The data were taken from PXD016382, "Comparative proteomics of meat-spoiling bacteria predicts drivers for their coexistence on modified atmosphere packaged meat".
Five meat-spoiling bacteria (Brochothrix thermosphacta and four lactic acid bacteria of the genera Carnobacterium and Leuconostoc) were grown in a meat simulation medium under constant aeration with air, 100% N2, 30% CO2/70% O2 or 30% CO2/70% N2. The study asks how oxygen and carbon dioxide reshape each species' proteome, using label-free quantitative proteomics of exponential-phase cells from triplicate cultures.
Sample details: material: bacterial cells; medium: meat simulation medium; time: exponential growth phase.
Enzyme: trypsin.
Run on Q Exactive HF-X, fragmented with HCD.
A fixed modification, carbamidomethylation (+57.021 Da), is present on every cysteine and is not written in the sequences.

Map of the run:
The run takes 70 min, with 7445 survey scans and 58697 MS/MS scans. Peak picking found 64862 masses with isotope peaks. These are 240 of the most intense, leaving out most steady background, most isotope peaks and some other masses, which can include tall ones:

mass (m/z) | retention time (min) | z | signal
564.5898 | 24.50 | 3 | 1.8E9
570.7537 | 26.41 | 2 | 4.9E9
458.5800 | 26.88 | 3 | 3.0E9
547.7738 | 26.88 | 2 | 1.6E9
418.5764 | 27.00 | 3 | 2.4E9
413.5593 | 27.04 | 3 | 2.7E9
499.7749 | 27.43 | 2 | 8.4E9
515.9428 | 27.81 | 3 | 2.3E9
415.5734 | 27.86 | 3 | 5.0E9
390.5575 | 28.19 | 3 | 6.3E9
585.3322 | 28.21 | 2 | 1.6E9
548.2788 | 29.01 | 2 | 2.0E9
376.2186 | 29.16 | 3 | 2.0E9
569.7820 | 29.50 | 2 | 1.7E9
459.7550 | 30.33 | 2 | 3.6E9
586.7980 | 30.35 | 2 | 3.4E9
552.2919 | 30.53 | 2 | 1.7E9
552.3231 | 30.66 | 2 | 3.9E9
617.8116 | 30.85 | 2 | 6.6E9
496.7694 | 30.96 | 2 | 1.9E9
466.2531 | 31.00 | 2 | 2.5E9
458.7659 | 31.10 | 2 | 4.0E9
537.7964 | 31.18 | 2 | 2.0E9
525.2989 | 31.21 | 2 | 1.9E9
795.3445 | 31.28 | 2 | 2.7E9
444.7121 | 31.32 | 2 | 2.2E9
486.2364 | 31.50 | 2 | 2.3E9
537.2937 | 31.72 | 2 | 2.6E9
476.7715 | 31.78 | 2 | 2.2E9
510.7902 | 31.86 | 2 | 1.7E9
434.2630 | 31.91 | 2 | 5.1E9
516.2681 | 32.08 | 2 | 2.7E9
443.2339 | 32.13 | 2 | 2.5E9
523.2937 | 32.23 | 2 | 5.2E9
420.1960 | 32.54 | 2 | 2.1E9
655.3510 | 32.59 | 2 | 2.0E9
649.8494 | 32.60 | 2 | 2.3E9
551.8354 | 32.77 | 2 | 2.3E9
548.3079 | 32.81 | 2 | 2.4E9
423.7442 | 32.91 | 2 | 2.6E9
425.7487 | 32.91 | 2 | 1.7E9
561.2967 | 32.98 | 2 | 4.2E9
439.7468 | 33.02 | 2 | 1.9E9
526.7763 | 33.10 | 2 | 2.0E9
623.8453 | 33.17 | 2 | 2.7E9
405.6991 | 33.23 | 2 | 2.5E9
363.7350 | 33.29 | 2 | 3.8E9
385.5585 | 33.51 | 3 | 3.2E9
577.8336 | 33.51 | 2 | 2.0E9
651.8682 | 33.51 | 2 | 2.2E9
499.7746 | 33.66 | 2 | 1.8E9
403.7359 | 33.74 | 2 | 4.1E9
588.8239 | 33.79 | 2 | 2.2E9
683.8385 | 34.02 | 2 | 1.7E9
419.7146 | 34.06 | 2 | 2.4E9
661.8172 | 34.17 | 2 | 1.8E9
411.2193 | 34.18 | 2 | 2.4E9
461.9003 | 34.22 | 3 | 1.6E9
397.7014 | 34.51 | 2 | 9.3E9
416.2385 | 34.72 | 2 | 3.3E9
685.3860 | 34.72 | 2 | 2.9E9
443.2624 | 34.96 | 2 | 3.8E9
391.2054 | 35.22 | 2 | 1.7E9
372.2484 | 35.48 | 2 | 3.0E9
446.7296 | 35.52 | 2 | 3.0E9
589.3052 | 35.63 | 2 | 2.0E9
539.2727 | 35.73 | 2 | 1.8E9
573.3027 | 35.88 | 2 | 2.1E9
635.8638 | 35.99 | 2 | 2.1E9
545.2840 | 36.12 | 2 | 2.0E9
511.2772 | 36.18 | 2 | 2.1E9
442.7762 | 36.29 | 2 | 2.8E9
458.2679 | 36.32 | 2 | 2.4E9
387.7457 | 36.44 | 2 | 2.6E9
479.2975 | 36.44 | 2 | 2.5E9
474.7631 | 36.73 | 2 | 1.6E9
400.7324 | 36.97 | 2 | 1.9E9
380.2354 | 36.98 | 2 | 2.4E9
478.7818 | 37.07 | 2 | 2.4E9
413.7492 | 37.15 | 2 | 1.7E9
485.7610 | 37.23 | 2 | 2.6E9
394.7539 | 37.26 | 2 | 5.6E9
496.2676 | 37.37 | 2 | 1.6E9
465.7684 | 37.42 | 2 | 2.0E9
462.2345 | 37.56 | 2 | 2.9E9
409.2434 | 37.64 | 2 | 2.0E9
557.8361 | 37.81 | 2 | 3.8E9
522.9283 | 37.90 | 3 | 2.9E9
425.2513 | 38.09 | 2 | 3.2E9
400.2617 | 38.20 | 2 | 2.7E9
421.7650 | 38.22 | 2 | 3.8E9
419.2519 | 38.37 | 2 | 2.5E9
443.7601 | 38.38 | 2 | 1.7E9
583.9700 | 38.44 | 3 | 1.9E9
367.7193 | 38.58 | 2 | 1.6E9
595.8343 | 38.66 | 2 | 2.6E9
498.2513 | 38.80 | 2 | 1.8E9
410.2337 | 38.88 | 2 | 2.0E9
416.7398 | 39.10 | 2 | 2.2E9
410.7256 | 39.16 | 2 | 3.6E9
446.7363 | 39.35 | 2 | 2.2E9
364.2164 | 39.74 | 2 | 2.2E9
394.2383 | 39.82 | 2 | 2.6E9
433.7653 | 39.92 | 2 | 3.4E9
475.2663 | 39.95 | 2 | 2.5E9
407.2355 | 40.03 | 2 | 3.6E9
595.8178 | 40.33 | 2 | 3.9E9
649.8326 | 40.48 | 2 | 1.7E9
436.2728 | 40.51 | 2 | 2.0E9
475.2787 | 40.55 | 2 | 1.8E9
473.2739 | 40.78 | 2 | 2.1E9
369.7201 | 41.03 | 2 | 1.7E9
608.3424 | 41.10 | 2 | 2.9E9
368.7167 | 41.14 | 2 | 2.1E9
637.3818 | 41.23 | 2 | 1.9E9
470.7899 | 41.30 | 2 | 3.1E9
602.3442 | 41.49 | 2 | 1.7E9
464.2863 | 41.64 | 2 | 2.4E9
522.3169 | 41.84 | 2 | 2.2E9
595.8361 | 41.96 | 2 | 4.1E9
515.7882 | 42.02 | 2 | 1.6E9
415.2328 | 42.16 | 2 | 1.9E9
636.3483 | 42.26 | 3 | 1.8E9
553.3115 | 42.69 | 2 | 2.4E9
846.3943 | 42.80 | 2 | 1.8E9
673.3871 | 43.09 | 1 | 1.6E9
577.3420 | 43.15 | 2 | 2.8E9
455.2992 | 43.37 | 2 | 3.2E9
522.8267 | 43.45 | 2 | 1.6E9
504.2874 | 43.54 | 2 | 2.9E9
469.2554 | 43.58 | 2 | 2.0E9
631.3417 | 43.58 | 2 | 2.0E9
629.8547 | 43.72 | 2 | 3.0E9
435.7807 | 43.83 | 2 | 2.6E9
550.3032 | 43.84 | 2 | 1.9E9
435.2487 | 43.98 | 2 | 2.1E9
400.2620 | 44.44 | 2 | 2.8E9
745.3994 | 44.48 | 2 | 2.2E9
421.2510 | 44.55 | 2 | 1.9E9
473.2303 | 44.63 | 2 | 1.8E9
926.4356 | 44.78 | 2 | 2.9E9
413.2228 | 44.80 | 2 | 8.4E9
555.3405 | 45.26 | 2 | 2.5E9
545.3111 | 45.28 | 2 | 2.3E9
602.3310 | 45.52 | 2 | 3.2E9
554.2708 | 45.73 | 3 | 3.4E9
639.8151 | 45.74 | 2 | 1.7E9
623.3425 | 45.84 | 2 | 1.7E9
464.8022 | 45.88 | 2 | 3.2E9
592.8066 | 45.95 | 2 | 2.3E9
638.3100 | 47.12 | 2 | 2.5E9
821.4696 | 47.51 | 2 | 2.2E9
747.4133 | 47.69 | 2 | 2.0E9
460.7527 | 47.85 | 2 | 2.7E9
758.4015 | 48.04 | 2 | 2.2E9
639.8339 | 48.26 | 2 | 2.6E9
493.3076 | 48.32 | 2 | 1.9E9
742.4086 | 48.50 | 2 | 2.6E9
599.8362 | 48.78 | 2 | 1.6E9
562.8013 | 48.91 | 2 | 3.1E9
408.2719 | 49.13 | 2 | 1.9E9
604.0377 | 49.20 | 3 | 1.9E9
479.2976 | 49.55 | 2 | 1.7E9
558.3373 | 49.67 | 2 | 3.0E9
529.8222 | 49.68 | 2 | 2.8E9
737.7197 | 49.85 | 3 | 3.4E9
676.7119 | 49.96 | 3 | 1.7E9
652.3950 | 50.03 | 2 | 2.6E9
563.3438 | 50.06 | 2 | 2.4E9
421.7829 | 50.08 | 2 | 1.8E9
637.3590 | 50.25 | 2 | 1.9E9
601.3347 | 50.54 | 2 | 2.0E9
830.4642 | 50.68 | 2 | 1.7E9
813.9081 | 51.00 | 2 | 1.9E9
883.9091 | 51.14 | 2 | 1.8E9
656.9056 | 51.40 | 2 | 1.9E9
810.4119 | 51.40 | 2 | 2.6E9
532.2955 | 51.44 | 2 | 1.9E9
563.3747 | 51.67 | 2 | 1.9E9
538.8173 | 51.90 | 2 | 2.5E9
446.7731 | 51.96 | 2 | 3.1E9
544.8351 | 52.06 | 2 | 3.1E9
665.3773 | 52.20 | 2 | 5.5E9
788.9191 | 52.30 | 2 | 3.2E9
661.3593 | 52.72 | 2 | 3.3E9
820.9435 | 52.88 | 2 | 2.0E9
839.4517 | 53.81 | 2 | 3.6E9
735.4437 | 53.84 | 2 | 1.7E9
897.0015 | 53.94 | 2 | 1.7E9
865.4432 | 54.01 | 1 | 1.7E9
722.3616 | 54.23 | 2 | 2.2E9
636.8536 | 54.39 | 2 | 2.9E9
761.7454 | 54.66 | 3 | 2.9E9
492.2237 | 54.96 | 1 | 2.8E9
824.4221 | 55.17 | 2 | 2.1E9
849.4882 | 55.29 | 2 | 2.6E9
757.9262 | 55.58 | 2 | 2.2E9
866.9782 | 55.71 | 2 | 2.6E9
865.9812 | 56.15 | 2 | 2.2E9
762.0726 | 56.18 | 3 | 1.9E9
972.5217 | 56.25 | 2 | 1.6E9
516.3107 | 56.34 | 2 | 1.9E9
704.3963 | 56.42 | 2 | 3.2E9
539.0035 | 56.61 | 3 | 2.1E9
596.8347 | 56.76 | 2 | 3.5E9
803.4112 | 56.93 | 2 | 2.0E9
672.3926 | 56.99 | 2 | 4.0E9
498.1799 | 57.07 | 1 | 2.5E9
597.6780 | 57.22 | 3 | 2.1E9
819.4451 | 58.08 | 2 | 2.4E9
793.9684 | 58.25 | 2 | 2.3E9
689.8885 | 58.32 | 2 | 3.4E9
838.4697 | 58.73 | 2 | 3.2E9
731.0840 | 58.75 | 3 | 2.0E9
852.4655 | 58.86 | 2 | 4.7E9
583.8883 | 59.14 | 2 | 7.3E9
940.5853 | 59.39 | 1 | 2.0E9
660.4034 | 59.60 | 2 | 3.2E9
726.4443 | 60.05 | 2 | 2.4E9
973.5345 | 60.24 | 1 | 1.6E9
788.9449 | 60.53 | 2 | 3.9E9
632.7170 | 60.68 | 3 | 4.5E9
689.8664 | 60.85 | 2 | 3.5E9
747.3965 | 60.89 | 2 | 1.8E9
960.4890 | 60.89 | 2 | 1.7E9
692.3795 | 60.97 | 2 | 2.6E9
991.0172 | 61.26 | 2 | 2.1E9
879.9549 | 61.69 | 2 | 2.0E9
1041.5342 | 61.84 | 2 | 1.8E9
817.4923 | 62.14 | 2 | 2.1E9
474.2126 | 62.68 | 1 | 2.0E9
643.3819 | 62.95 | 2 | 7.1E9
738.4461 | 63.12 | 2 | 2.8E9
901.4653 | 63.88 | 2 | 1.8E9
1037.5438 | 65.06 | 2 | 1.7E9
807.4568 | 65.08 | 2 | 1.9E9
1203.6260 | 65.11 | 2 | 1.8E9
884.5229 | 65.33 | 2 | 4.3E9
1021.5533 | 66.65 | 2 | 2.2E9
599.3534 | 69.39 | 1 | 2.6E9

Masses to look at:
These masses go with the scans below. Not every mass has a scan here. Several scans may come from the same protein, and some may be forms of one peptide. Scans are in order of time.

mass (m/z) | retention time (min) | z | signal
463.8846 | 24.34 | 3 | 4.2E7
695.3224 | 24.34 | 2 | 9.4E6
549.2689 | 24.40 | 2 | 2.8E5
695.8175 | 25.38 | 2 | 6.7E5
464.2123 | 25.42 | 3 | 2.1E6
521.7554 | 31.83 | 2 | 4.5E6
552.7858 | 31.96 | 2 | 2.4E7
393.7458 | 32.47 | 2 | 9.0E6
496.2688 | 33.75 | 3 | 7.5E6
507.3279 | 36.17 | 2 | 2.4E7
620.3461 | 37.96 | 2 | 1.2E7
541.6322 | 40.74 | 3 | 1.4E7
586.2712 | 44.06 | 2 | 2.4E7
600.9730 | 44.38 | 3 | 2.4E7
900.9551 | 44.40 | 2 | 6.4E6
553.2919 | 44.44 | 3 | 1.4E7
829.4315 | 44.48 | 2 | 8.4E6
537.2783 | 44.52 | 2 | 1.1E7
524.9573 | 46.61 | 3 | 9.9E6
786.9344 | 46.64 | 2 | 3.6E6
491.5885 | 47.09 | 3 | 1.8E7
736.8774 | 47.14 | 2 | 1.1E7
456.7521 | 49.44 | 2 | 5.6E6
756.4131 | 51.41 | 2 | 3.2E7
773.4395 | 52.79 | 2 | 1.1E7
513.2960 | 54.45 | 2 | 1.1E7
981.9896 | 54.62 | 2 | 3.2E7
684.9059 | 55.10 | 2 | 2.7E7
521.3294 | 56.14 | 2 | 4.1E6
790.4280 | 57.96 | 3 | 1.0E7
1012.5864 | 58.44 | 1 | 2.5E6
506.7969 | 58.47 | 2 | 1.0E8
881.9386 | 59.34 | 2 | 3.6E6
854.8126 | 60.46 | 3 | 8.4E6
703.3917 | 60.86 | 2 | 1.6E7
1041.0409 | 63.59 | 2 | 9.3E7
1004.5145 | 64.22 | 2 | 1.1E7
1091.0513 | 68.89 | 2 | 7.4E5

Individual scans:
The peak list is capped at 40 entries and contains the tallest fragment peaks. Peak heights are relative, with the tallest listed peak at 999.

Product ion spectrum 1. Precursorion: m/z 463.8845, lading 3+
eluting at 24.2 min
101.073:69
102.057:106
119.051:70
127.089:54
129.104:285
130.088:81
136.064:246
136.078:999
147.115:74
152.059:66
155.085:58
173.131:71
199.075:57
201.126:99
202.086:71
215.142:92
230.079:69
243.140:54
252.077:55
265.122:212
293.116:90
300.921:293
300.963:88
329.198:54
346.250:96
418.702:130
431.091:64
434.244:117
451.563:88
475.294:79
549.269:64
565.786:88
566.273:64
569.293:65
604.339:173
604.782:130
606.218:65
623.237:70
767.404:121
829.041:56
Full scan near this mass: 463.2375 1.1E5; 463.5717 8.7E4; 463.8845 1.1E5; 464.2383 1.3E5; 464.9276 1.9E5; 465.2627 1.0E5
Peak labels:
- y1 +K, 147.115
- y3 +AK, 346.250
- y4 +E, 475.294
- y5 +E, 604.339
- y6 +Y, 767.404
- y9²⁺ +NDT, 549.269
- b2 +YE, 293.116
- b5 +NDT, 623.237
- y1-H2O, 129.104
- y1-NH3, 130.088
- y10-H2O²⁺, 604.782
- b5-NH3, 606.218
- a2, 265.122
- int(ND-CO), 202.086
- int(ND), 230.079
- immonium E, 102.057
- immonium Y, 136.078
Proposed peptide: YENDTYEEAKK, near certain
Protein: Stage 0 sporulation protein (CNY62_06090, A0A1D2JYR3)

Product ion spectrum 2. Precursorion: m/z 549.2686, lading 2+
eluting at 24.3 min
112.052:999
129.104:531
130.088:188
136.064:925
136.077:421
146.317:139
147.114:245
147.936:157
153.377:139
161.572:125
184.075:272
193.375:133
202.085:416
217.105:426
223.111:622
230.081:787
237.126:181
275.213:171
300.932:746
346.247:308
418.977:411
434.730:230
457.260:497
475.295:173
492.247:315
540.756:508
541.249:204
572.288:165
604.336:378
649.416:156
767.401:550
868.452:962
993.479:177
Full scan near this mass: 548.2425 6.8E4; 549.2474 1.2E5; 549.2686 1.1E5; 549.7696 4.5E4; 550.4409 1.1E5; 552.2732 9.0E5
Compared with scan 1, the neutral mass is about 292.11 Da lighter. Recurring here: scan 1's y1, y3, y4, y5 and y6.
Peak labels:
- y1 +K, 147.114
- y2 +K, 275.213
- y3 +A, 346.247
- y4 +E, 475.295
- y5 +E, 604.336
- y6 +Y, 767.401
- y7 +T, 868.452
- y7²⁺, 434.730
- y8²⁺ +D, 492.247
- b2 +ND, 230.081
- y1-H2O, 129.104
- y1-NH3, 130.088
- a2, 202.085
- p-NH3²⁺, 540.756
- immonium Y, 136.077
Proposed peptide: NDTYEEAKK, near certain
Protein: Stage 0 sporulation protein (CNY62_06090, A0A1D2JYR3)

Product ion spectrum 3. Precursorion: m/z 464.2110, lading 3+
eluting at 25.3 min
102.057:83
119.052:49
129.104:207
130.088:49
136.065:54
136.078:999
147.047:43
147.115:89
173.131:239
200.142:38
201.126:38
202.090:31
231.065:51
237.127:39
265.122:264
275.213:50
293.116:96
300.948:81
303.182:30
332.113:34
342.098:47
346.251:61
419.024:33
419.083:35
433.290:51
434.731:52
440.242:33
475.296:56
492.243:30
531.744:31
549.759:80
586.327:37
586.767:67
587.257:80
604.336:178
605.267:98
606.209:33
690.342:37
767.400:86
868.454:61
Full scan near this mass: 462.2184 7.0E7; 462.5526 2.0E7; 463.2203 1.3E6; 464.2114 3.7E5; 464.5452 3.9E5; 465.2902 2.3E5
Compared with scan 1, the neutral mass is about 0.98 Da heavier. The peaks in common include that scan's b2, y1, y3, y4, y5 and y6. Shifted by that mass, divided by the ion's charge: that scan's y9²⁺ to 549.759.
Peak labels:
- y1 +K, 147.115
- y2 +K, 275.213
- y3 +A, 346.251
- y4 +E, 475.296
- y5 +E, 604.336
- y6 +Y, 767.400
- y7 +T, 868.454
- y7²⁺, 434.731
- y8²⁺ +D, 492.243
- y9²⁺ +N(+0.98), 549.759
- b2 +YE, 293.116
- y1-H2O, 129.104
- y1-NH3, 130.088
- y5-H2O, 586.327
- y10-H2O²⁺, 605.267
- b5-H2O, 606.209
- a2, 265.122
- int(AK), 200.142
- int(N(+0.98)D), 231.065
- int(N(+0.98)DT), 332.113
- immonium E, 102.057
- immonium Y, 136.078
Proposed peptide: YEN(+0.98)DTYEEAKK, near certain
Protein: Stage 0 sporulation protein (CNY62_06090, A0A1D2JYR3)

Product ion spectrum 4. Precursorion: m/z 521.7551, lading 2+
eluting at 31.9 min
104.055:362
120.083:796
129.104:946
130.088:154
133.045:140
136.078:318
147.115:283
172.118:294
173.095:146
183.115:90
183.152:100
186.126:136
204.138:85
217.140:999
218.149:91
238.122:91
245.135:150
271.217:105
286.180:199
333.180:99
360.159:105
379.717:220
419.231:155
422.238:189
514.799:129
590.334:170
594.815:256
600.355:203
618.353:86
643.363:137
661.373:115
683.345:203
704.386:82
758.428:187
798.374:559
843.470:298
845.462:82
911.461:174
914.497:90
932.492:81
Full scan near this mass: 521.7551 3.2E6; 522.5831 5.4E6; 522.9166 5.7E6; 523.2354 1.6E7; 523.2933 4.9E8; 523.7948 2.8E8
Peak labels:
- y1 +K, 147.115
- y2 +G, 204.138
- y4 +SQ, 419.231
- y6 +YT, 683.345
- y7 +D, 798.374
- y8 +L, 911.461
- b2 +ML, 245.135
- y1-H2O, 129.104
- y1-NH3, 130.088
- y2-H2O, 186.126
- a2, 217.140
- immonium M, 104.055
- immonium Y, 136.078
Proposed peptide: MLDYTSQGK, near certain
Protein: Cysteine hydrolase (CNY62_12760, A0A1D2L5H9)

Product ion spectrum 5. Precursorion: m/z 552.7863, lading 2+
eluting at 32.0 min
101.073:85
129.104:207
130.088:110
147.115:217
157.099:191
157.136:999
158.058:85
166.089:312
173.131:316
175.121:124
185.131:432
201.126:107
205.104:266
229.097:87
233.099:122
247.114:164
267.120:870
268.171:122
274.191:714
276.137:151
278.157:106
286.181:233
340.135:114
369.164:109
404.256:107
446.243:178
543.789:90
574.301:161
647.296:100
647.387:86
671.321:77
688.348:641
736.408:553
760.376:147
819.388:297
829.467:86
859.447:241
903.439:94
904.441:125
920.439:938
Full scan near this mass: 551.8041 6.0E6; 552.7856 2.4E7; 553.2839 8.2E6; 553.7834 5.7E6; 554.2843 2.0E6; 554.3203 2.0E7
Peak labels:
- y1 +R, 175.121
- y2 +V, 274.191
- y4 +GD, 446.243
- y5 +Q, 574.301
- y6 +N, 688.348
- y7 +M, 819.388
- y8 +T, 920.439
- b2 +AI, 185.131
- b3 +T, 286.181
- y6-NH3, 671.321
- b3-H2O, 268.171
- a2, 157.136
- int(TM-CO), 205.104
- int(TM), 233.099
- immonium Q, 101.073
Proposed peptide: AITMNQGDVR, near certain
Protein: Metal-dependent carboxypeptidase (ypwA, A0A2X0QIF6)

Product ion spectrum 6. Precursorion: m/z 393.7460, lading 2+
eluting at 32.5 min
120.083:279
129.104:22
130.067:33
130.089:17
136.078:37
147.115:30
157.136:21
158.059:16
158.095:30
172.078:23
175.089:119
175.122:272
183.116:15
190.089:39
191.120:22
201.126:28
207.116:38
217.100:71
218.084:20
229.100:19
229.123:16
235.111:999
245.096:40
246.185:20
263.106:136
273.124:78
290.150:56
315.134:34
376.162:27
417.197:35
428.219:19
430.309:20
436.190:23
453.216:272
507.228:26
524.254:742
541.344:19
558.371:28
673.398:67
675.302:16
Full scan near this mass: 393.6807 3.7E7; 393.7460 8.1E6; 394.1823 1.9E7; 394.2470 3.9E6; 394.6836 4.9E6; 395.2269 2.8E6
Peak labels:
- y1 +K, 147.115
- y2 +V, 246.185
- y4 +AL, 430.309
- y5 +Q, 558.371
- y6 +D, 673.398
- b2 +LD, 229.123
- b4 +QA, 428.219
- y1-H2O, 129.104
- y1-NH3, 130.089
- y5-NH3, 541.344
- a2, 201.126
Proposed peptide: LDQALVK, very likely
Protein: Farnesyl diphosphate synthase (CNY62_09560, A0A1D2JWQ9)

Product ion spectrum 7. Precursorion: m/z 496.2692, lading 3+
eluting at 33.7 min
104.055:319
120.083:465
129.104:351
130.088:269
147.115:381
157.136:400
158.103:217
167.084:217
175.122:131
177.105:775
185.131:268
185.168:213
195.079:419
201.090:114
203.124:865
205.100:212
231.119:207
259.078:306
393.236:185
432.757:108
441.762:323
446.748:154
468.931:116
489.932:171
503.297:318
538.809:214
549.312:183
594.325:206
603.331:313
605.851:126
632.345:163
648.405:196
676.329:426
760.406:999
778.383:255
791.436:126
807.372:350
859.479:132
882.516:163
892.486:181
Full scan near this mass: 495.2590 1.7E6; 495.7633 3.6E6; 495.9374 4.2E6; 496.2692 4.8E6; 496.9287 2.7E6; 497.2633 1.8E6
Peak labels: -
Proposed peptide: none found

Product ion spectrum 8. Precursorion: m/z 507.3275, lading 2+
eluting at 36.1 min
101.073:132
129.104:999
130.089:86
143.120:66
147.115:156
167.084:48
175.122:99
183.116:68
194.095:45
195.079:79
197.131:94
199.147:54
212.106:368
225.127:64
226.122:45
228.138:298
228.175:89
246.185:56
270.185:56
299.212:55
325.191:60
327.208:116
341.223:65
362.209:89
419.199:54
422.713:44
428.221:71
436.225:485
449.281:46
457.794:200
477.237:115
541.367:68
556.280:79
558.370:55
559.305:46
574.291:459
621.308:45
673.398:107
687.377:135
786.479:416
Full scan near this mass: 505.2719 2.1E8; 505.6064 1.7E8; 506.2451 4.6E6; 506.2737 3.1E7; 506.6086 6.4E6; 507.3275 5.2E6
Compared with scan 6, the neutral mass is about 227.16 Da heavier. Recurring here: that scan's y1, y2, y5 and y6.
Peak labels:
- y1 +K, 147.115
- y2 +V, 246.185
- y5 +QAL, 558.370
- y6 +D, 673.398
- y7 +L, 786.479
- y8²⁺ +K, 457.794
- b2 +VK, 228.175
- y1-H2O, 129.104
- y1-NH3, 130.089
- y8-NH3²⁺, 449.281
- int(LDQA), 428.221
- immonium Q, 101.073
Proposed peptide: VKLDQALVK, near certain
Protein: Farnesyl diphosphate synthase (CNY62_09560, A0A1D2JWQ9)

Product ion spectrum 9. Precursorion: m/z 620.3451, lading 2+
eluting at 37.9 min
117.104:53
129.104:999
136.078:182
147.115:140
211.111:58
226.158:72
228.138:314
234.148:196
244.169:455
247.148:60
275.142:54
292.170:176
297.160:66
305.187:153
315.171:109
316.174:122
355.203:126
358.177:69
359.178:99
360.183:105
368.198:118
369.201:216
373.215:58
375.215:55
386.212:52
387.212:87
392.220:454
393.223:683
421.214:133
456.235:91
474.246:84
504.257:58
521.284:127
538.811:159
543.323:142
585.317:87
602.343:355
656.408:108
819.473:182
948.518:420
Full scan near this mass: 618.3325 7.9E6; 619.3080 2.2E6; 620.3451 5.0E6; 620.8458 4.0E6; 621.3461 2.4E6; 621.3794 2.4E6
Peak labels:
- y1 +K, 147.115
- y2 +P, 244.169
- y3 +E, 373.215
- y5 +GI, 543.323
- y6 +L, 656.408
- y7 +Y, 819.473
- y8 +E, 948.518
- y9²⁺ +K, 538.811
- b2 +YK, 292.170
- b3 +E, 421.214
- y1-H2O, 129.104
- y2-H2O, 226.158
- y3-H2O, 355.203
- b2-NH3, 275.142
- a3, 393.223
- immonium Y, 136.078
Proposed peptide: YKEYLGIEPK, near certain
Protein: Metal-dependent carboxypeptidase (ypwA, A0A2X0QIF6)

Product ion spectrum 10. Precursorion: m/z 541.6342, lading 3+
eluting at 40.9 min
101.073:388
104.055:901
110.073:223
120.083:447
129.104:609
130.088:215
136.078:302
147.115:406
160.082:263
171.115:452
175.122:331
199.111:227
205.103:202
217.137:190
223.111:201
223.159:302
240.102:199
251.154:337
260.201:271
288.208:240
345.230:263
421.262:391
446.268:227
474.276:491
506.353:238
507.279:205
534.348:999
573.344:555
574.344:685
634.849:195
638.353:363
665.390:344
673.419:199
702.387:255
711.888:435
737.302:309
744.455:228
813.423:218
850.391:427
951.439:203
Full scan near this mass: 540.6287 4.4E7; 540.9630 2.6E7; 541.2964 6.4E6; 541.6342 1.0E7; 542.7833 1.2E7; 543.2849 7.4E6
Peak labels:
- y1 +K, 147.115
- y2 +I, 260.201
- y4 +GE, 446.268
- y6 +QQ, 702.387
- b2 +HI, 251.154
- b4 +IG, 421.262
- b5 +L, 534.348
- b6 +M, 665.390
- y1-H2O, 129.104
- y1-NH3, 130.088
- y7-NH3, 813.423
- a2, 223.159
- a5, 506.353
- immonium Q, 101.073
- immonium M, 104.055
- immonium H, 110.073
Proposed peptide: HIIGLMQQQQGEIK, near certain
Protein: ABC transporter (ATP-binding protein) (ecsA, A0A2X0QRP1)

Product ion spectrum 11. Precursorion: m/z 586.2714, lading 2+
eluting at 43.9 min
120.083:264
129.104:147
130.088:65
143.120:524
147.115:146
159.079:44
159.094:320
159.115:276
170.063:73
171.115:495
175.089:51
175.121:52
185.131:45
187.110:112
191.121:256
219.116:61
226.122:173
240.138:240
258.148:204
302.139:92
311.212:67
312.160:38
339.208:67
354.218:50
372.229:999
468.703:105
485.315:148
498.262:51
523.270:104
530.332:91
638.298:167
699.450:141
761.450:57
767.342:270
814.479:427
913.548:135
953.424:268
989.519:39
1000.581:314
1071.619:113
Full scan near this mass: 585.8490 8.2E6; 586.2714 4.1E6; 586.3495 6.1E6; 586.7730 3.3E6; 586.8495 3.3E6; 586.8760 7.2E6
Peak labels:
- y1 +R, 175.121
- y4 +NYA, 523.270
- y5 +D, 638.298
- y6 +E, 767.342
- y7 +W, 953.424
- b2 +AF, 219.116
- y7-NH3²⁺, 468.703
- a2, 191.121
- immonium F, 120.083
- immonium W, 159.094
Proposed peptide: AFWEDNYAR, near certain
Protein: Metal-dependent carboxypeptidase (ypwA, A0A2X0QIF6)
Likely co-fragmented peptide: VASVDLTLPQK (2+, m/z 585.85): y1 147.115, b2 171.115, b3 258.148, y3 372.229, y4 485.315, y6 699.450, y7 814.479, y8 913.548, y9 1000.581, y10 1071.619

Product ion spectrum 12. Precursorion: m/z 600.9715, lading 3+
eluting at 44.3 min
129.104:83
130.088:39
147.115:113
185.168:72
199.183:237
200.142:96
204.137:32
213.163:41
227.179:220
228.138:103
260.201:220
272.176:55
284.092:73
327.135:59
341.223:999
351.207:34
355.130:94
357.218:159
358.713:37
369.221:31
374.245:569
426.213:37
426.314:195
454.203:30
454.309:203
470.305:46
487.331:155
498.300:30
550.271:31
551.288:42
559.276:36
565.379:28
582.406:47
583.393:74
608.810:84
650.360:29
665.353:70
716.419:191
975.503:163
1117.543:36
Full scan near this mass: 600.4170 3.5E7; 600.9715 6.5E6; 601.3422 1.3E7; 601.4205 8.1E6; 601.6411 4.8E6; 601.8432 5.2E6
Peak labels:
- y1 +K, 147.115
- y2 +G, 204.137
- y3 +F, 351.207
- y6 +GLE, 650.360
- y10, 1117.543
- y10²⁺, 559.276
- y11²⁺ +V, 608.810
- y12²⁺ +I, 665.353
- y1-H2O, 129.104
- y1-NH3, 130.088
- y10-H2O²⁺, 550.271
- b3-H2O, 284.092
- b4-H2O, 355.130
- b5-H2O, 454.203
Proposed peptide: EGDAVIVENSHGLEFGK, very likely
Protein: Stage 0 sporulation protein (CNY62_06090, A0A1D2JYR3)

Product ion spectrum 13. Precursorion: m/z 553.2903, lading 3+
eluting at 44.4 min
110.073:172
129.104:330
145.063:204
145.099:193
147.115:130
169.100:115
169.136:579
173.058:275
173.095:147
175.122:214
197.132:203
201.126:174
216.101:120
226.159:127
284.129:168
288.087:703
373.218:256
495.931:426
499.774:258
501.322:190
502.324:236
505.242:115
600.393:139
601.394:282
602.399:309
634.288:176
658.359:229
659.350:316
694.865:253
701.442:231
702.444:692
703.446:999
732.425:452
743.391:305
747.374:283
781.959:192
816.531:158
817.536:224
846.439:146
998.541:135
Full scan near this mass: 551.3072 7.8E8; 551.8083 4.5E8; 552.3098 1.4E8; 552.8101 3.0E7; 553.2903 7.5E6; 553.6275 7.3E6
Peak labels:
- y1 +R, 175.122
- y4 +NES, 505.242
- y5 +E, 634.288
- y6 +I, 747.374
- y7 +V, 846.439
- y11²⁺, 659.350
- y12²⁺ +A, 694.865
- y13²⁺ +P, 743.391
- y13³⁺, 495.931
- b2 +AT, 173.095
- a2, 145.099
Proposed peptide: ATPADIDKVIENESR, near certain
Protein: Stage 0 sporulation protein (CNY62_06090, A0A1D2JYR3)

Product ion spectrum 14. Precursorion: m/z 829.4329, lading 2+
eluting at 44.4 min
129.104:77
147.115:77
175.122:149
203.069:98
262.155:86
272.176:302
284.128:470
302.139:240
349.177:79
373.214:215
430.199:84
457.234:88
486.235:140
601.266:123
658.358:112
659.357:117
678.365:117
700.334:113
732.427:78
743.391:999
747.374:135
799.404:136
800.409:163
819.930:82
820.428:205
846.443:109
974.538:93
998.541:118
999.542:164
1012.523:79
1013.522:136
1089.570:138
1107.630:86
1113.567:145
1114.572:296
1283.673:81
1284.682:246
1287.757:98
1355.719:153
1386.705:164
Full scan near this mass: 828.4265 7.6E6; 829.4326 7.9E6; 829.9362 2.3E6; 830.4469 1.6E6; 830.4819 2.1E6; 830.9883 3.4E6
Same neutral mass as scan 13, at another charge and at about the same time. Shared peaks include that scan's y1, y6, y7 and y13²⁺.
Peak labels:
- y1 +R, 175.122
- y2 +S, 262.155
- y6, 747.374
- y7 +V, 846.443
- y8 +K, 974.538
- y9 +D, 1089.570
- y13²⁺, 743.391
- p-H2O²⁺, 820.428
- int(PAD), 284.128
Proposed peptide: ATPADIDKVIENESR, near certain
Protein: Stage 0 sporulation protein (CNY62_06090, A0A1D2JYR3)
Likely co-fragmented peptide: DSVAGLTNVVVDHSDK (2+, m/z 828.43): y1 147.115, b2 203.069, b3 302.139, y3 349.177, b5 430.199, y4 486.235, y5 601.266, y6 700.334, y7 799.404, y9 1012.523, y10 1113.567, y12 1283.673

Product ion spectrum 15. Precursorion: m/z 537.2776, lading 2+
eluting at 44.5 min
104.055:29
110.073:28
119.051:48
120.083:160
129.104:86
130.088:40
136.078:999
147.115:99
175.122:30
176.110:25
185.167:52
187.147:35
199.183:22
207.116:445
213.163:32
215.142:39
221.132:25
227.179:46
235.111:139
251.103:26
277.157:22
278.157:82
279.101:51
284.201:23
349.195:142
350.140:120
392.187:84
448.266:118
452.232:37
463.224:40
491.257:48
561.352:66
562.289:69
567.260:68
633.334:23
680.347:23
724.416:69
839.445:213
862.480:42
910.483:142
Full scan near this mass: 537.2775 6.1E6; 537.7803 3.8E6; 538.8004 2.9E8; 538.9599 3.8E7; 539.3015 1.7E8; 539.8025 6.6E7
Peak labels:
- y1 +K, 147.115
- y2 +M, 278.157
- y3 +A, 349.195
- y4 +V, 448.266
- y5 +I, 561.352
- y6 +Y, 724.416
- y7 +D, 839.445
- y8 +A, 910.483
- b2 +YA, 235.111
- b3 +D, 350.140
- y1-H2O, 129.104
- y1-NH3, 130.088
- a2, 207.116
- int(IV-CO), 185.167
- int(IV), 213.163
- int(YI), 277.157
- int(DY), 279.101
- int(IVA), 284.201
- int(DYI), 392.187
- int(ADYI), 463.224
- int(DYIV), 491.257
- immonium M, 104.055
- immonium Y, 136.078
Proposed peptide: YADYIVAMK, near certain
Protein: ABC transporter ATP-binding protein (fhuC, A0A1D2LKN1)

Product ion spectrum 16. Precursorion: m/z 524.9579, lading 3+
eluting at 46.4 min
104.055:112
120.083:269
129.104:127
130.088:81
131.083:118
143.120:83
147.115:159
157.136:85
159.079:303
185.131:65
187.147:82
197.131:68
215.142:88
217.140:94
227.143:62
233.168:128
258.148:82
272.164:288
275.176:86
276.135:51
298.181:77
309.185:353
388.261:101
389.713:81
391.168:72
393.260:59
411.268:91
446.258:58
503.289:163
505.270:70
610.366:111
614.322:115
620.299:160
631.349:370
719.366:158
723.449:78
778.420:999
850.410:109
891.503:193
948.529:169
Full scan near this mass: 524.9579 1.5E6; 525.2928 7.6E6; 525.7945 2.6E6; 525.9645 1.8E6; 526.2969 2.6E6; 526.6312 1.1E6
Peak labels:
- y1 +K, 147.115
- y5, 505.270
- y6 +D, 620.299
- y7 +V, 719.366
- y8 +M, 850.410
- b6, 610.366
- b7 +I, 723.449
- y1-H2O, 129.104
- y1-NH3, 130.088
- y2-H2O, 258.148
- y12-NH3²⁺, 614.322
- immonium M, 104.055
Proposed peptide: AKEPLAIMVDATGEK, very likely
Protein: Metal-dependent carboxypeptidase (ypwA, A0A2X0QIF6)
Likely co-fragmented peptide: TGLFQDLQK (2+, m/z 525.29): b2 159.079, b3 272.164, y2 275.176, y3 388.261, y4 503.289, y5 631.349, y6 778.420, y7 891.503, y8 948.529

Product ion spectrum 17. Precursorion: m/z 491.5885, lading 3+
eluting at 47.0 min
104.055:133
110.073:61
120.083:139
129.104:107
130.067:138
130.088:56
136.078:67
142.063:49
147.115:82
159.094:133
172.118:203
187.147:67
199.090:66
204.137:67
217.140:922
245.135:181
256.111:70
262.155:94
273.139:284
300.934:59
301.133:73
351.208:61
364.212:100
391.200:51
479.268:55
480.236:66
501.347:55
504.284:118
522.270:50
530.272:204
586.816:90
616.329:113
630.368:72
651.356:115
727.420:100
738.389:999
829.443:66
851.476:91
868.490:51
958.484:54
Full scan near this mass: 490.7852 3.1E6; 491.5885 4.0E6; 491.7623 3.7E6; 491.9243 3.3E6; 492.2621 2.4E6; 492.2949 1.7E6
Peak labels:
- y1 +K, 147.115
- y2 +G, 204.137
- y3 +F, 351.208
- y4 +Q, 479.268
- y5 +H, 616.329
- y7 +NV, 829.443
- y8 +E, 958.484
- y9²⁺ +T, 530.272
- y10²⁺ +L, 586.816
- b2 +NW, 301.133
- y1-H2O, 129.104
- y1-NH3, 130.088
- a2, 273.139
- immonium H, 110.073
- immonium F, 120.083
- immonium W, 159.094
Proposed peptide: NWLTENVHQFGK, near certain
Protein: Metal-dependent carboxypeptidase (ypwA, A0A2X0QIF6)
Likely co-fragmented peptide: MISFIESR (2+, m/z 491.76): b2 245.135, y2 262.155, y3 391.200, y4 504.284, y5 651.356, y6 738.389, y7 851.476

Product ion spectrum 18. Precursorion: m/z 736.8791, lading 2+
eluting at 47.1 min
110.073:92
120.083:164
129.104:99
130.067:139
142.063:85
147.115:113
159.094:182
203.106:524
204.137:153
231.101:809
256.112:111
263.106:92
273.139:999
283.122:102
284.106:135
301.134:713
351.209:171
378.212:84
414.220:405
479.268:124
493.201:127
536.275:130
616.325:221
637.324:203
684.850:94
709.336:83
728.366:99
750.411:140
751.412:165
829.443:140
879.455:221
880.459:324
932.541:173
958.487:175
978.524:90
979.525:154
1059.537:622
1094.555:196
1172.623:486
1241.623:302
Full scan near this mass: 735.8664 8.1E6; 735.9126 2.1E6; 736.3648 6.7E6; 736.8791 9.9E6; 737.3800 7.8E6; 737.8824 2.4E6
The same neutral mass as scan 17, at another charge and at about the same time. Shared peaks include scan 17's b2, y1, y2, y3, y4, y5, y7 and y8.
Peak labels:
- y1 +K, 147.115
- y2 +G, 204.137
- y3 +F, 351.209
- y4 +Q, 479.268
- y5 +H, 616.325
- y7 +NV, 829.443
- y8 +E, 958.487
- y9 +T, 1059.537
- y10 +L, 1172.623
- b2 +NW, 301.134
- b3 +L, 414.220
- y1-H2O, 129.104
- b2-H2O, 283.122
- b2-NH3, 284.106
- a2, 273.139
- p-NH3²⁺, 728.366
- immonium H, 110.073
- immonium F, 120.083
- immonium W, 159.094
Proposed peptide: NWLTENVHQFGK, near certain
Protein: Metal-dependent carboxypeptidase (ypwA, A0A2X0QIF6)
Likely co-fragmented peptide: TEFDVELTSAGSSK (2+, m/z 735.86): b2 231.101, b4 493.201, y6 536.275, y7 637.324, y8 750.411, y9 879.455, y10 978.524

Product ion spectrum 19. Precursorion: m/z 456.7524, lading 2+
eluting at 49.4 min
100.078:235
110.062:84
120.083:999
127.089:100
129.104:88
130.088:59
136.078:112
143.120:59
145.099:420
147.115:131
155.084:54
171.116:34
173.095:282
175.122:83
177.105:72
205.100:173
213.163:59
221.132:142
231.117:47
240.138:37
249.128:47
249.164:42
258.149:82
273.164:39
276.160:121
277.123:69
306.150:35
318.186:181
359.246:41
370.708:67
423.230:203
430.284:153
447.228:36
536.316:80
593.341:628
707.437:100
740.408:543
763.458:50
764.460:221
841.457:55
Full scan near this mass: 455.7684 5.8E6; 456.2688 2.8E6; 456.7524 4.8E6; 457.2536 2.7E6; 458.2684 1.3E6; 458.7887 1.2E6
Peak labels:
- y1 +K, 147.115
- y2 +E, 276.160
- y3 +F, 423.230
- y4 +L, 536.316
- y5 +G, 593.341
- y6 +F, 740.408
- y6²⁺, 370.708
- y7 +T, 841.457
- b2 +AT, 173.095
- y1-H2O, 129.104
- y1-NH3, 130.088
- y2-H2O, 258.149
- b2-H2O, 155.084
- a2, 145.099
- int(GL-CO), 143.120
- int(GL), 171.116
- int(FG-CO), 177.105
- int(FG), 205.100
- int(TF-CO), 221.132
- int(TF-H2O), 231.117
- int(TF), 249.128
- int(FE), 277.123
- int(TFG), 306.150
- int(FGL), 318.186
- int(GLFE), 447.228
- immonium F, 120.083
Proposed peptide: ATFGLFEK, near certain
Protein: Farnesyl diphosphate synthase (CNY62_09560, A0A1D2JWQ9)

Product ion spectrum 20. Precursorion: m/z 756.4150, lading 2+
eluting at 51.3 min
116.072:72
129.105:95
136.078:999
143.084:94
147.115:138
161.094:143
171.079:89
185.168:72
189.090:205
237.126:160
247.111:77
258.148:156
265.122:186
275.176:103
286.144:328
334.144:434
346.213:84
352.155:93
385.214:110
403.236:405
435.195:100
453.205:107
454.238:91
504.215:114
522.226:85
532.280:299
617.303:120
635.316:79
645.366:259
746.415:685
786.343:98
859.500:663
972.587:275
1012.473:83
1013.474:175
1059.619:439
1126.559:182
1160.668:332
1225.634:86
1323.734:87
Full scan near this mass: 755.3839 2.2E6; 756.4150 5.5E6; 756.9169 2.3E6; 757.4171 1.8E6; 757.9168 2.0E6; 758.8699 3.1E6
Peak labels:
- y1 +K, 147.115
- y2 +Q, 275.176
- y3 +A, 346.213
- y4 +G, 403.236
- y5 +E, 532.280
- y6 +L, 645.366
- y7 +T, 746.415
- y8 +L, 859.500
- y9 +L, 972.587
- y10 +S, 1059.619
- y11 +T, 1160.668
- y12 +Y, 1323.734
- b2 +ST, 189.090
- b3 +Y, 352.155
- b4 +T, 453.205
- y1-H2O, 129.105
- y2-NH3, 258.148
- b2-H2O, 171.079
- b3-H2O, 334.144
- b4-H2O, 435.195
- b5-H2O, 522.226
- b6-H2O, 635.316
- a2, 161.094
- int(TY-CO), 237.126
- int(TY-H2O), 247.111
- int(TY), 265.122
- immonium Y, 136.078
Proposed peptide: STYTSLLTLEGAQK, near certain
Protein: Farnesyl diphosphate synthase (CNY62_09560, A0A1D2JWQ9)
Likely co-fragmented peptide: DGIVLNLSDESGYK (2+, m/z 755.39): b3 286.144, b4 385.214, y4 454.238, y9 1012.473

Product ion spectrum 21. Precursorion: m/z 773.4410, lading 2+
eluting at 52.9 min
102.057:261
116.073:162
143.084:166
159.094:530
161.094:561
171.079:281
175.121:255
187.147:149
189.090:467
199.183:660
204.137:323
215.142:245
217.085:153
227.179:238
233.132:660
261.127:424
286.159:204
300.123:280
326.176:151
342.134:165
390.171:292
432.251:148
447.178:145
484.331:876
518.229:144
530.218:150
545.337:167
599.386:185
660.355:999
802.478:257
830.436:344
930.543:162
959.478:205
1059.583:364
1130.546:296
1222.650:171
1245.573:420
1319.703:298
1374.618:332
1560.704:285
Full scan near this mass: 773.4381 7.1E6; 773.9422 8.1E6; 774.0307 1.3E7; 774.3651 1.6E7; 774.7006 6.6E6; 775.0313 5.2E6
Peak labels:
- y2 +GK, 204.137
- y4 +LD, 432.251
- y5 +L, 545.337
- y8 +GSI, 802.478
- y9 +Q, 930.543
- y10 +E, 1059.583
- y11 +Y, 1222.650
- y12 +P, 1319.703
- y12²⁺, 660.355
- b2 +II, 227.179
- a2, 199.183
- int(PYE), 390.171
- int(PYEQ), 518.229
- immonium E, 102.057
Proposed peptide: IIPYEQGSILLDGK, near certain
Protein: ABC transporter ATP-binding protein (fhuC, A0A1D2LKN1)

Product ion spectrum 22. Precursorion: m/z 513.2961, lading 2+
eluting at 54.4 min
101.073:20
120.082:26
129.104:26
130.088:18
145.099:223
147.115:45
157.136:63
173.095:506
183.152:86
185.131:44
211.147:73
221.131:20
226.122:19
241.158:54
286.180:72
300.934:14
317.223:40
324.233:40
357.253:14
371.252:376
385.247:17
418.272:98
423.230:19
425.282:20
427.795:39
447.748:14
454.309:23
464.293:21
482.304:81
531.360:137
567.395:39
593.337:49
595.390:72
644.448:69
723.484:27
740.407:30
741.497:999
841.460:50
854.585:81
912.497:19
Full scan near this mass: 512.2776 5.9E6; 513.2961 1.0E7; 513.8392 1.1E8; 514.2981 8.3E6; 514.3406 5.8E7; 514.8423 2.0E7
Relative to scan 19, the neutral mass is about 113.09 Da heavier. The peaks in common include scan 19's y1, y3, y5, y6 and y7. Moved by the same mass: that scan's b2 to 286.180 (b3 here).
Peak labels:
- y1 +K, 147.115
- y3 +FE, 423.230
- y5 +GL, 593.337
- y6 +F, 740.407
- y7 +T, 841.460
- y8 +A, 912.497
- b2 +LA, 185.131
- b3 +T, 286.180
- y1-H2O, 129.104
- y1-NH3, 130.088
- y8-H2O²⁺, 447.748
- a2, 157.136
- immonium F, 120.082
Proposed peptide: LATFGLFEK, very likely
Protein: Farnesyl diphosphate synthase (CNY62_09560, A0A1D2JWQ9)

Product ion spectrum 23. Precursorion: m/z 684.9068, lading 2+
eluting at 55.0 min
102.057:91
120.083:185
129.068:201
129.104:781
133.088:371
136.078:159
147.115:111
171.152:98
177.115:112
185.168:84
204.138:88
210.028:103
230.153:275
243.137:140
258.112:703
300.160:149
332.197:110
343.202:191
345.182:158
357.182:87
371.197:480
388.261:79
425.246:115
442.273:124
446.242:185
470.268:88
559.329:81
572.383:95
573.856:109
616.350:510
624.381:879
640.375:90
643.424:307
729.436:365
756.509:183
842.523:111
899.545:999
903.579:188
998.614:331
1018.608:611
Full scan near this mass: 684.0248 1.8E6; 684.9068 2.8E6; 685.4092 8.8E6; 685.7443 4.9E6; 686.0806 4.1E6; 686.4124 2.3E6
Peak labels:
- y1 +K, 147.115
- y2 +G, 204.138
- y4 +GA, 332.197
- y5 +N, 446.242
- y6 +L, 559.329
- y7 +G, 616.350
- y8 +I, 729.436
- y9 +L, 842.523
- y10 +G, 899.545
- y11 +V, 998.614
- b2 +AG, 129.068
- b3 +E, 258.112
- b4 +L, 371.197
- b5 +V, 470.268
- b7 +GL, 640.375
- y1-H2O, 129.104
- a4, 343.202
- a5, 442.273
- int(EL), 243.137
- int(GEL), 300.160
- immonium E, 102.057
Proposed peptide: AGELVGLIGLNGAGK, near certain
Protein: ABC transporter (ATP-binding protein) (ecsA, A0A2X0QRP1)

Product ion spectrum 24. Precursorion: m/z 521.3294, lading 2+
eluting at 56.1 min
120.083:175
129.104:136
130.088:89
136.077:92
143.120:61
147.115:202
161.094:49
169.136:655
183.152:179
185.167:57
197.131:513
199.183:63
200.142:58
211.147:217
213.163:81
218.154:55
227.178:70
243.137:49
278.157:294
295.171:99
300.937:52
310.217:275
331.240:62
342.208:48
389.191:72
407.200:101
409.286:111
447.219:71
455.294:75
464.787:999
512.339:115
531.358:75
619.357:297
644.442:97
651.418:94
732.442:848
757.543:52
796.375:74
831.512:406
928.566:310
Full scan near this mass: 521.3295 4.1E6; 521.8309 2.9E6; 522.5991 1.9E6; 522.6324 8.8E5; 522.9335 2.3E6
Peak labels:
- y1 +K, 147.115
- y2 +M, 278.157
- y3 +E, 407.200
- y5 +VI, 619.357
- y6 +L, 732.442
- y7 +V, 831.512
- y8 +P, 928.566
- y8²⁺, 464.787
- b2 +IP, 211.147
- b3 +V, 310.217
- y1-H2O, 129.104
- y1-NH3, 130.088
- y3-H2O, 389.191
- a2, 183.152
- int(PV-CO), 169.136
- int(VL-CO), 185.167
- int(PV), 197.131
- int(VL), 213.163
- int(IE), 243.137
- int(VIE), 342.208
- int(PVLV), 409.286
- int(LVIE), 455.294
- int(PVLVIE), 651.418
Proposed peptide: IPVLVIEMK, near certain
Protein: PTS sugar transporter subunit IIB (licB, A0A1D2L351)

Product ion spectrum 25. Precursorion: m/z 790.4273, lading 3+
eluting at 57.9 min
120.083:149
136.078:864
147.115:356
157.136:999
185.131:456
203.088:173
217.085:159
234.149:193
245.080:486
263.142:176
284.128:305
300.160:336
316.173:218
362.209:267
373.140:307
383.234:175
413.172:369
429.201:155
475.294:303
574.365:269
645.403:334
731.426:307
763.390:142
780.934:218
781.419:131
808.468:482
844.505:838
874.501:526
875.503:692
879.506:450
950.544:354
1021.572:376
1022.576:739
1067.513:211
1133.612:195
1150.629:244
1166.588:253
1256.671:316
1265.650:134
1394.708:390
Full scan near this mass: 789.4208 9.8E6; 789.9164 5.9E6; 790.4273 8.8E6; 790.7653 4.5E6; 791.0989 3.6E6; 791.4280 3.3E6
Peak labels:
- y1 +K, 147.115
- y2 +S, 234.149
- y3 +Q, 362.209
- y4 +L, 475.294
- y5 +V, 574.365
- y6 +A, 645.403
- y7 +Y, 808.468
- y8 +A, 879.506
- y9 +A, 950.544
- y14²⁺, 763.390
- b7, 731.426
- b8 +I, 844.505
- b12, 1256.671
- int(PAD), 284.128
- int(PADE), 413.172
- immonium F, 120.083
- immonium Y, 136.078
Proposed peptide: KAALFEAIPADEYAAYAVLQSK, near certain
Protein: Metal-dependent carboxypeptidase (ypwA, A0A2X0QIF6)
Likely co-fragmented peptide: MAIVVDDIIDTGYR (2+, m/z 790.91): b2 203.088, b3 316.173, y9 1067.513, y10 1166.588, y11 1265.650

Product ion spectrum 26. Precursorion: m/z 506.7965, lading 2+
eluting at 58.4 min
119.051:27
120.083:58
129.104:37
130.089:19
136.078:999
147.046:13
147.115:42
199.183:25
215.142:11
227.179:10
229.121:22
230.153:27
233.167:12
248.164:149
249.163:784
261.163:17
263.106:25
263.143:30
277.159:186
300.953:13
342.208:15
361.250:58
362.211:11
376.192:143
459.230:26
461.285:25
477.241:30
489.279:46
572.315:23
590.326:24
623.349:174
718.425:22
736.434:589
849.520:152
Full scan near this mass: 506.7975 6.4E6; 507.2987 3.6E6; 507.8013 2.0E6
Peak labels:
- y1 +K, 147.115
- y2 +T, 248.164
- y3 +L, 361.250
- y5 +DF, 623.349
- y6 +I, 736.434
- y7 +L, 849.520
- b2 +YL, 277.159
- y1-H2O, 129.104
- y1-NH3, 130.089
- y2-H2O, 230.153
- y6-H2O, 718.425
- a2, 249.163
- int(LI-CO), 199.183
- int(LT), 215.142
- int(LI), 227.179
- int(ID), 229.121
- int(FL-CO), 233.167
- int(FL), 261.163
- int(DF), 263.106
- int(LID), 342.208
- int(FLT), 362.211
- int(IDF), 376.192
- int(DFLT), 477.241
- int(LIDF), 489.279
- immonium F, 120.083
- immonium Y, 136.078
Proposed peptide: YLIDFLTK, very likely
Protein: Metal-dependent carboxypeptidase (ypwA, A0A2X0QIF6)

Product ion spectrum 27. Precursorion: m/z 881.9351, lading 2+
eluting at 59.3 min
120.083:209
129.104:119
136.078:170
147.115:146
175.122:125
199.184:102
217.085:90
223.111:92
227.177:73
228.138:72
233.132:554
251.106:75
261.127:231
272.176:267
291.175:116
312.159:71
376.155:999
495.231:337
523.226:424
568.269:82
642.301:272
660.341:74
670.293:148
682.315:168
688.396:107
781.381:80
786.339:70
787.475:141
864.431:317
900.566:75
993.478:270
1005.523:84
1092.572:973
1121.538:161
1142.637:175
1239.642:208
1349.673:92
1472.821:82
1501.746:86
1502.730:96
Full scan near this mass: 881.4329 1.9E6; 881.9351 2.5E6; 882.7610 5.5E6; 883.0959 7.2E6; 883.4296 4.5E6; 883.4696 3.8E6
Peak labels:
- y1 +K, 147.115
- y4 +YEE, 568.269
- y5 +N, 682.315
- y6 +V, 781.381
- y9 +PLT, 1092.572
- y10 +F, 1239.642
- y12 +DF, 1501.746
- b2 +PY, 261.127
- b3 +D, 376.155
- b4 +F, 523.226
- b5 +F, 670.293
- y1-H2O, 129.104
- a2, 233.132
- a4, 495.231
- a5, 642.301
- immonium F, 120.083
- immonium Y, 136.078
Proposed peptide: PYDFFPLTVNYEEK picked at isotope +1, very likely

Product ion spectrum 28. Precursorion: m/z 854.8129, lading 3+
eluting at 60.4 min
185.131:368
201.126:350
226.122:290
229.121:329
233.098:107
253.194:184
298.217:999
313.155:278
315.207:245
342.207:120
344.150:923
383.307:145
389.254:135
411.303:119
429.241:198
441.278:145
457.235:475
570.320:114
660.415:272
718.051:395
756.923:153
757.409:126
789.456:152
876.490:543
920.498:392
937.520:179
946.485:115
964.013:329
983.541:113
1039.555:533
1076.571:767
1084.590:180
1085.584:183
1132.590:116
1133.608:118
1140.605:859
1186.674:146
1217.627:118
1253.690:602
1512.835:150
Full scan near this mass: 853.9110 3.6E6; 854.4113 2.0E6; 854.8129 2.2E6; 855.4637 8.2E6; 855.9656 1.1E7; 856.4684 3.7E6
Peak labels:
- y8, 946.485
- y10 +SV, 1132.590
- y14, 1512.835
- y14²⁺, 756.923
- y17²⁺ +PET, 920.498
- y18²⁺ +S, 964.013
- y20²⁺ +PQ, 1076.571
- b2 +LA, 185.131
- b3 +I, 298.217
- b4 +L, 411.303
- a4, 383.307
- int(PQS), 313.155
Proposed peptide: LAILPQSPETPIGLSVHDLVSYGR, very likely
Protein: ABC transporter ATP-binding protein (fhuC, A0A1D2LKN1)
Likely co-fragmented peptide: DIDILTYSEGTILTR (2+, m/z 855.46): b2 229.121, b3 344.150, y3 389.254, b4 457.235, b5 570.320, y6 660.415, y7 789.456, y8 876.490, y9 1039.555, y10 1140.605, y11 1253.690

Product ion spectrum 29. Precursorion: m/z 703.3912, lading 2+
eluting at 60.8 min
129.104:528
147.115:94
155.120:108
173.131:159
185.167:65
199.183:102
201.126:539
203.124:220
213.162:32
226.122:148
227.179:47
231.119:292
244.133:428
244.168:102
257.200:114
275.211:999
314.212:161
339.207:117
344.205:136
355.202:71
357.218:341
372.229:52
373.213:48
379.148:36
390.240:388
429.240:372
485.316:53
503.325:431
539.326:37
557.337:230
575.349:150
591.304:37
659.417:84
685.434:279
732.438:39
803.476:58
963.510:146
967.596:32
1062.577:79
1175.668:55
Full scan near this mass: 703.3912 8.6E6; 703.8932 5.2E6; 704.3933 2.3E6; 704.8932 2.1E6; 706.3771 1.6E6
Peak labels:
- y1 +K, 147.115
- y2 +P, 244.168
- y3 +E, 373.213
- y6 +FLV, 732.438
- y7 +A, 803.476
- y8 +C, 963.510
- y9 +V, 1062.577
- y10 +L, 1175.668
- b2 +VM, 231.119
- b3 +L, 344.205
- y1-H2O, 129.104
- y3-H2O, 355.202
- a2, 203.124
Proposed peptide: VMLVCAFLVEPK, near certain
Protein: ABC transporter (ATP-binding protein) (ecsA, A0A2X0QRP1)

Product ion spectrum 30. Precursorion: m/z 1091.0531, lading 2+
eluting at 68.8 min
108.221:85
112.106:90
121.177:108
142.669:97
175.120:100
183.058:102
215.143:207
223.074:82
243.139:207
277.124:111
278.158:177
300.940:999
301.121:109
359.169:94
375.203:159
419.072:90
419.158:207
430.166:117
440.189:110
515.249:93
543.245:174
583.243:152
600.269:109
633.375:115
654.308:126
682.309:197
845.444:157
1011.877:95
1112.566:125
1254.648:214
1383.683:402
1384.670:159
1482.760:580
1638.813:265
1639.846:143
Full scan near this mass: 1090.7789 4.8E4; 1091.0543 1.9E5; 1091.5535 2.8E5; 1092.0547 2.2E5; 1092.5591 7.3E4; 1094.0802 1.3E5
Peak labels:
- y2 +MK, 278.158
- y5 +LIE, 633.375
- y10, 1254.648
- y11 +E, 1383.683
- y12 +V, 1482.760
- y14 +GV, 1638.813
- b2 +LE, 243.139
- b5 +DNA, 543.245
- b6 +G, 600.269
- b6-NH3, 583.243
- b7-NH3, 682.309
- a2, 215.143
- a5, 515.249
Proposed peptide: LEDNAGVVEYSLEELIEMK, very likely
Protein: Stage 0 sporulation protein (CNY62_06090, A0A1D2JYR3)

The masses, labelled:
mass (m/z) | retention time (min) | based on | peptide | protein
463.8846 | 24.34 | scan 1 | YENDTYEEAKK | Stage 0 sporulation protein (A0A1D2JYR3)
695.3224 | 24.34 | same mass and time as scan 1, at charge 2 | YENDTYEEAKK | Stage 0 sporulation protein (A0A1D2JYR3)
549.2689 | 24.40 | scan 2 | NDTYEEAKK | Stage 0 sporulation protein (A0A1D2JYR3)
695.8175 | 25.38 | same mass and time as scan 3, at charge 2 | YEN(+0.98)DTYEEAKK | Stage 0 sporulation protein (A0A1D2JYR3)
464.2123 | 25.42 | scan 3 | YEN(+0.98)DTYEEAKK | Stage 0 sporulation protein (A0A1D2JYR3)
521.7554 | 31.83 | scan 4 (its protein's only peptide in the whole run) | MLDYTSQGK | Cysteine hydrolase (A0A1D2L5H9) (rests on one peptide)
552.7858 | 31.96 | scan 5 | AITMNQGDVR | ypwA
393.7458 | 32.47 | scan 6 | LDQALVK | Farnesyl diphosphate synthase (A0A1D2JWQ9)
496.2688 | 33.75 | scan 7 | no label | -
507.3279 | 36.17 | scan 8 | VKLDQALVK | Farnesyl diphosphate synthase (A0A1D2JWQ9)
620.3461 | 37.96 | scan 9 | YKEYLGIEPK | ypwA
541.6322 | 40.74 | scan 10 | HIIGLMQQQQGEIK | ecsA
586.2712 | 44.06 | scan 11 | AFWEDNYAR | ypwA
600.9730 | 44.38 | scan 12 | EGDAVIVENSHGLEFGK | Stage 0 sporulation protein (A0A1D2JYR3)
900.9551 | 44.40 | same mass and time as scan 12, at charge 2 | EGDAVIVENSHGLEFGK | Stage 0 sporulation protein (A0A1D2JYR3)
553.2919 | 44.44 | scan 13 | ATPADIDKVIENESR | Stage 0 sporulation protein (A0A1D2JYR3)
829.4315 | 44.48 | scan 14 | ATPADIDKVIENESR | Stage 0 sporulation protein (A0A1D2JYR3)
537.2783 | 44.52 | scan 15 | YADYIVAMK | fhuC
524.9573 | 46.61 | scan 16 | AKEPLAIMVDATGEK | ypwA
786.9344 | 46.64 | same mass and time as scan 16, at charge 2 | AKEPLAIMVDATGEK | ypwA
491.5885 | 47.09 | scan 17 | NWLTENVHQFGK | ypwA
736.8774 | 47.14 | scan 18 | NWLTENVHQFGK | ypwA
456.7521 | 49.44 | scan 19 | ATFGLFEK | Farnesyl diphosphate synthase (A0A1D2JWQ9)
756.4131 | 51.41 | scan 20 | STYTSLLTLEGAQK | Farnesyl diphosphate synthase (A0A1D2JWQ9)
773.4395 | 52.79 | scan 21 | IIPYEQGSILLDGK | fhuC
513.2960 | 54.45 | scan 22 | LATFGLFEK | Farnesyl diphosphate synthase (A0A1D2JWQ9)
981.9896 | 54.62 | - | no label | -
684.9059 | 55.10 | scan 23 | AGELVGLIGLNGAGK | ecsA
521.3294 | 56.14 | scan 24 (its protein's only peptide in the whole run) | IPVLVIEMK | licB (rests on one peptide)
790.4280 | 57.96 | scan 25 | KAALFEAIPADEYAAYAVLQSK | ypwA
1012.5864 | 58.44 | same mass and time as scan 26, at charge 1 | YLIDFLTK | ypwA
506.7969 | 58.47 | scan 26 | YLIDFLTK | ypwA
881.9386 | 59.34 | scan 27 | PYDFFPLTVNYEEK picked at isotope +1 | -
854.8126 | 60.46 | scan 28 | LAILPQSPETPIGLSVHDLVSYGR | fhuC
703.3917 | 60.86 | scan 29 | VMLVCAFLVEPK | ecsA
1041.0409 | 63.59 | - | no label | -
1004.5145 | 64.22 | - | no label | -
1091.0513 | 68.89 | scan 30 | LEDNAGVVEYSLEELIEMK | Stage 0 sporulation protein (A0A1D2JYR3)

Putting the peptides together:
- Scans 1, 2, 3, 12, 13, 14 and 30: 5 peptides of Stage 0 sporulation protein (CNY62_06090, A0A1D2JYR3). These scans cover residues 27-43, 67-81, 207-217 and 249-267 of its 271 residues.
- Scans 5, 9, 11, 16, 17, 18, 25 and 26: 7 peptides of Metal-dependent carboxypeptidase (ypwA, A0A2X0QIF6). These scans cover residues 92-113, 238-247, 311-319, 389-398, 455-481 and 486-493 of its 502 residues.
- Scans 6, 8, 19, 20 and 22: 5 peptides of Farnesyl diphosphate synthase (CNY62_09560, A0A1D2JWQ9). These scans cover residues 12-20, 53-61 and 245-258 of its 293 residues.
- Scans 10, 23 and 29: 3 peptides of ABC transporter (ATP-binding protein) (ecsA, A0A2X0QRP1). These scans cover residues 34-48, 54-67 and 149-160 of its 254 residues.
- Scans 15, 21 and 28: 3 peptides of ABC transporter ATP-binding protein (fhuC, A0A1D2LKN1). These scans cover residues 52-65, 79-102 and 205-213 of its 265 residues.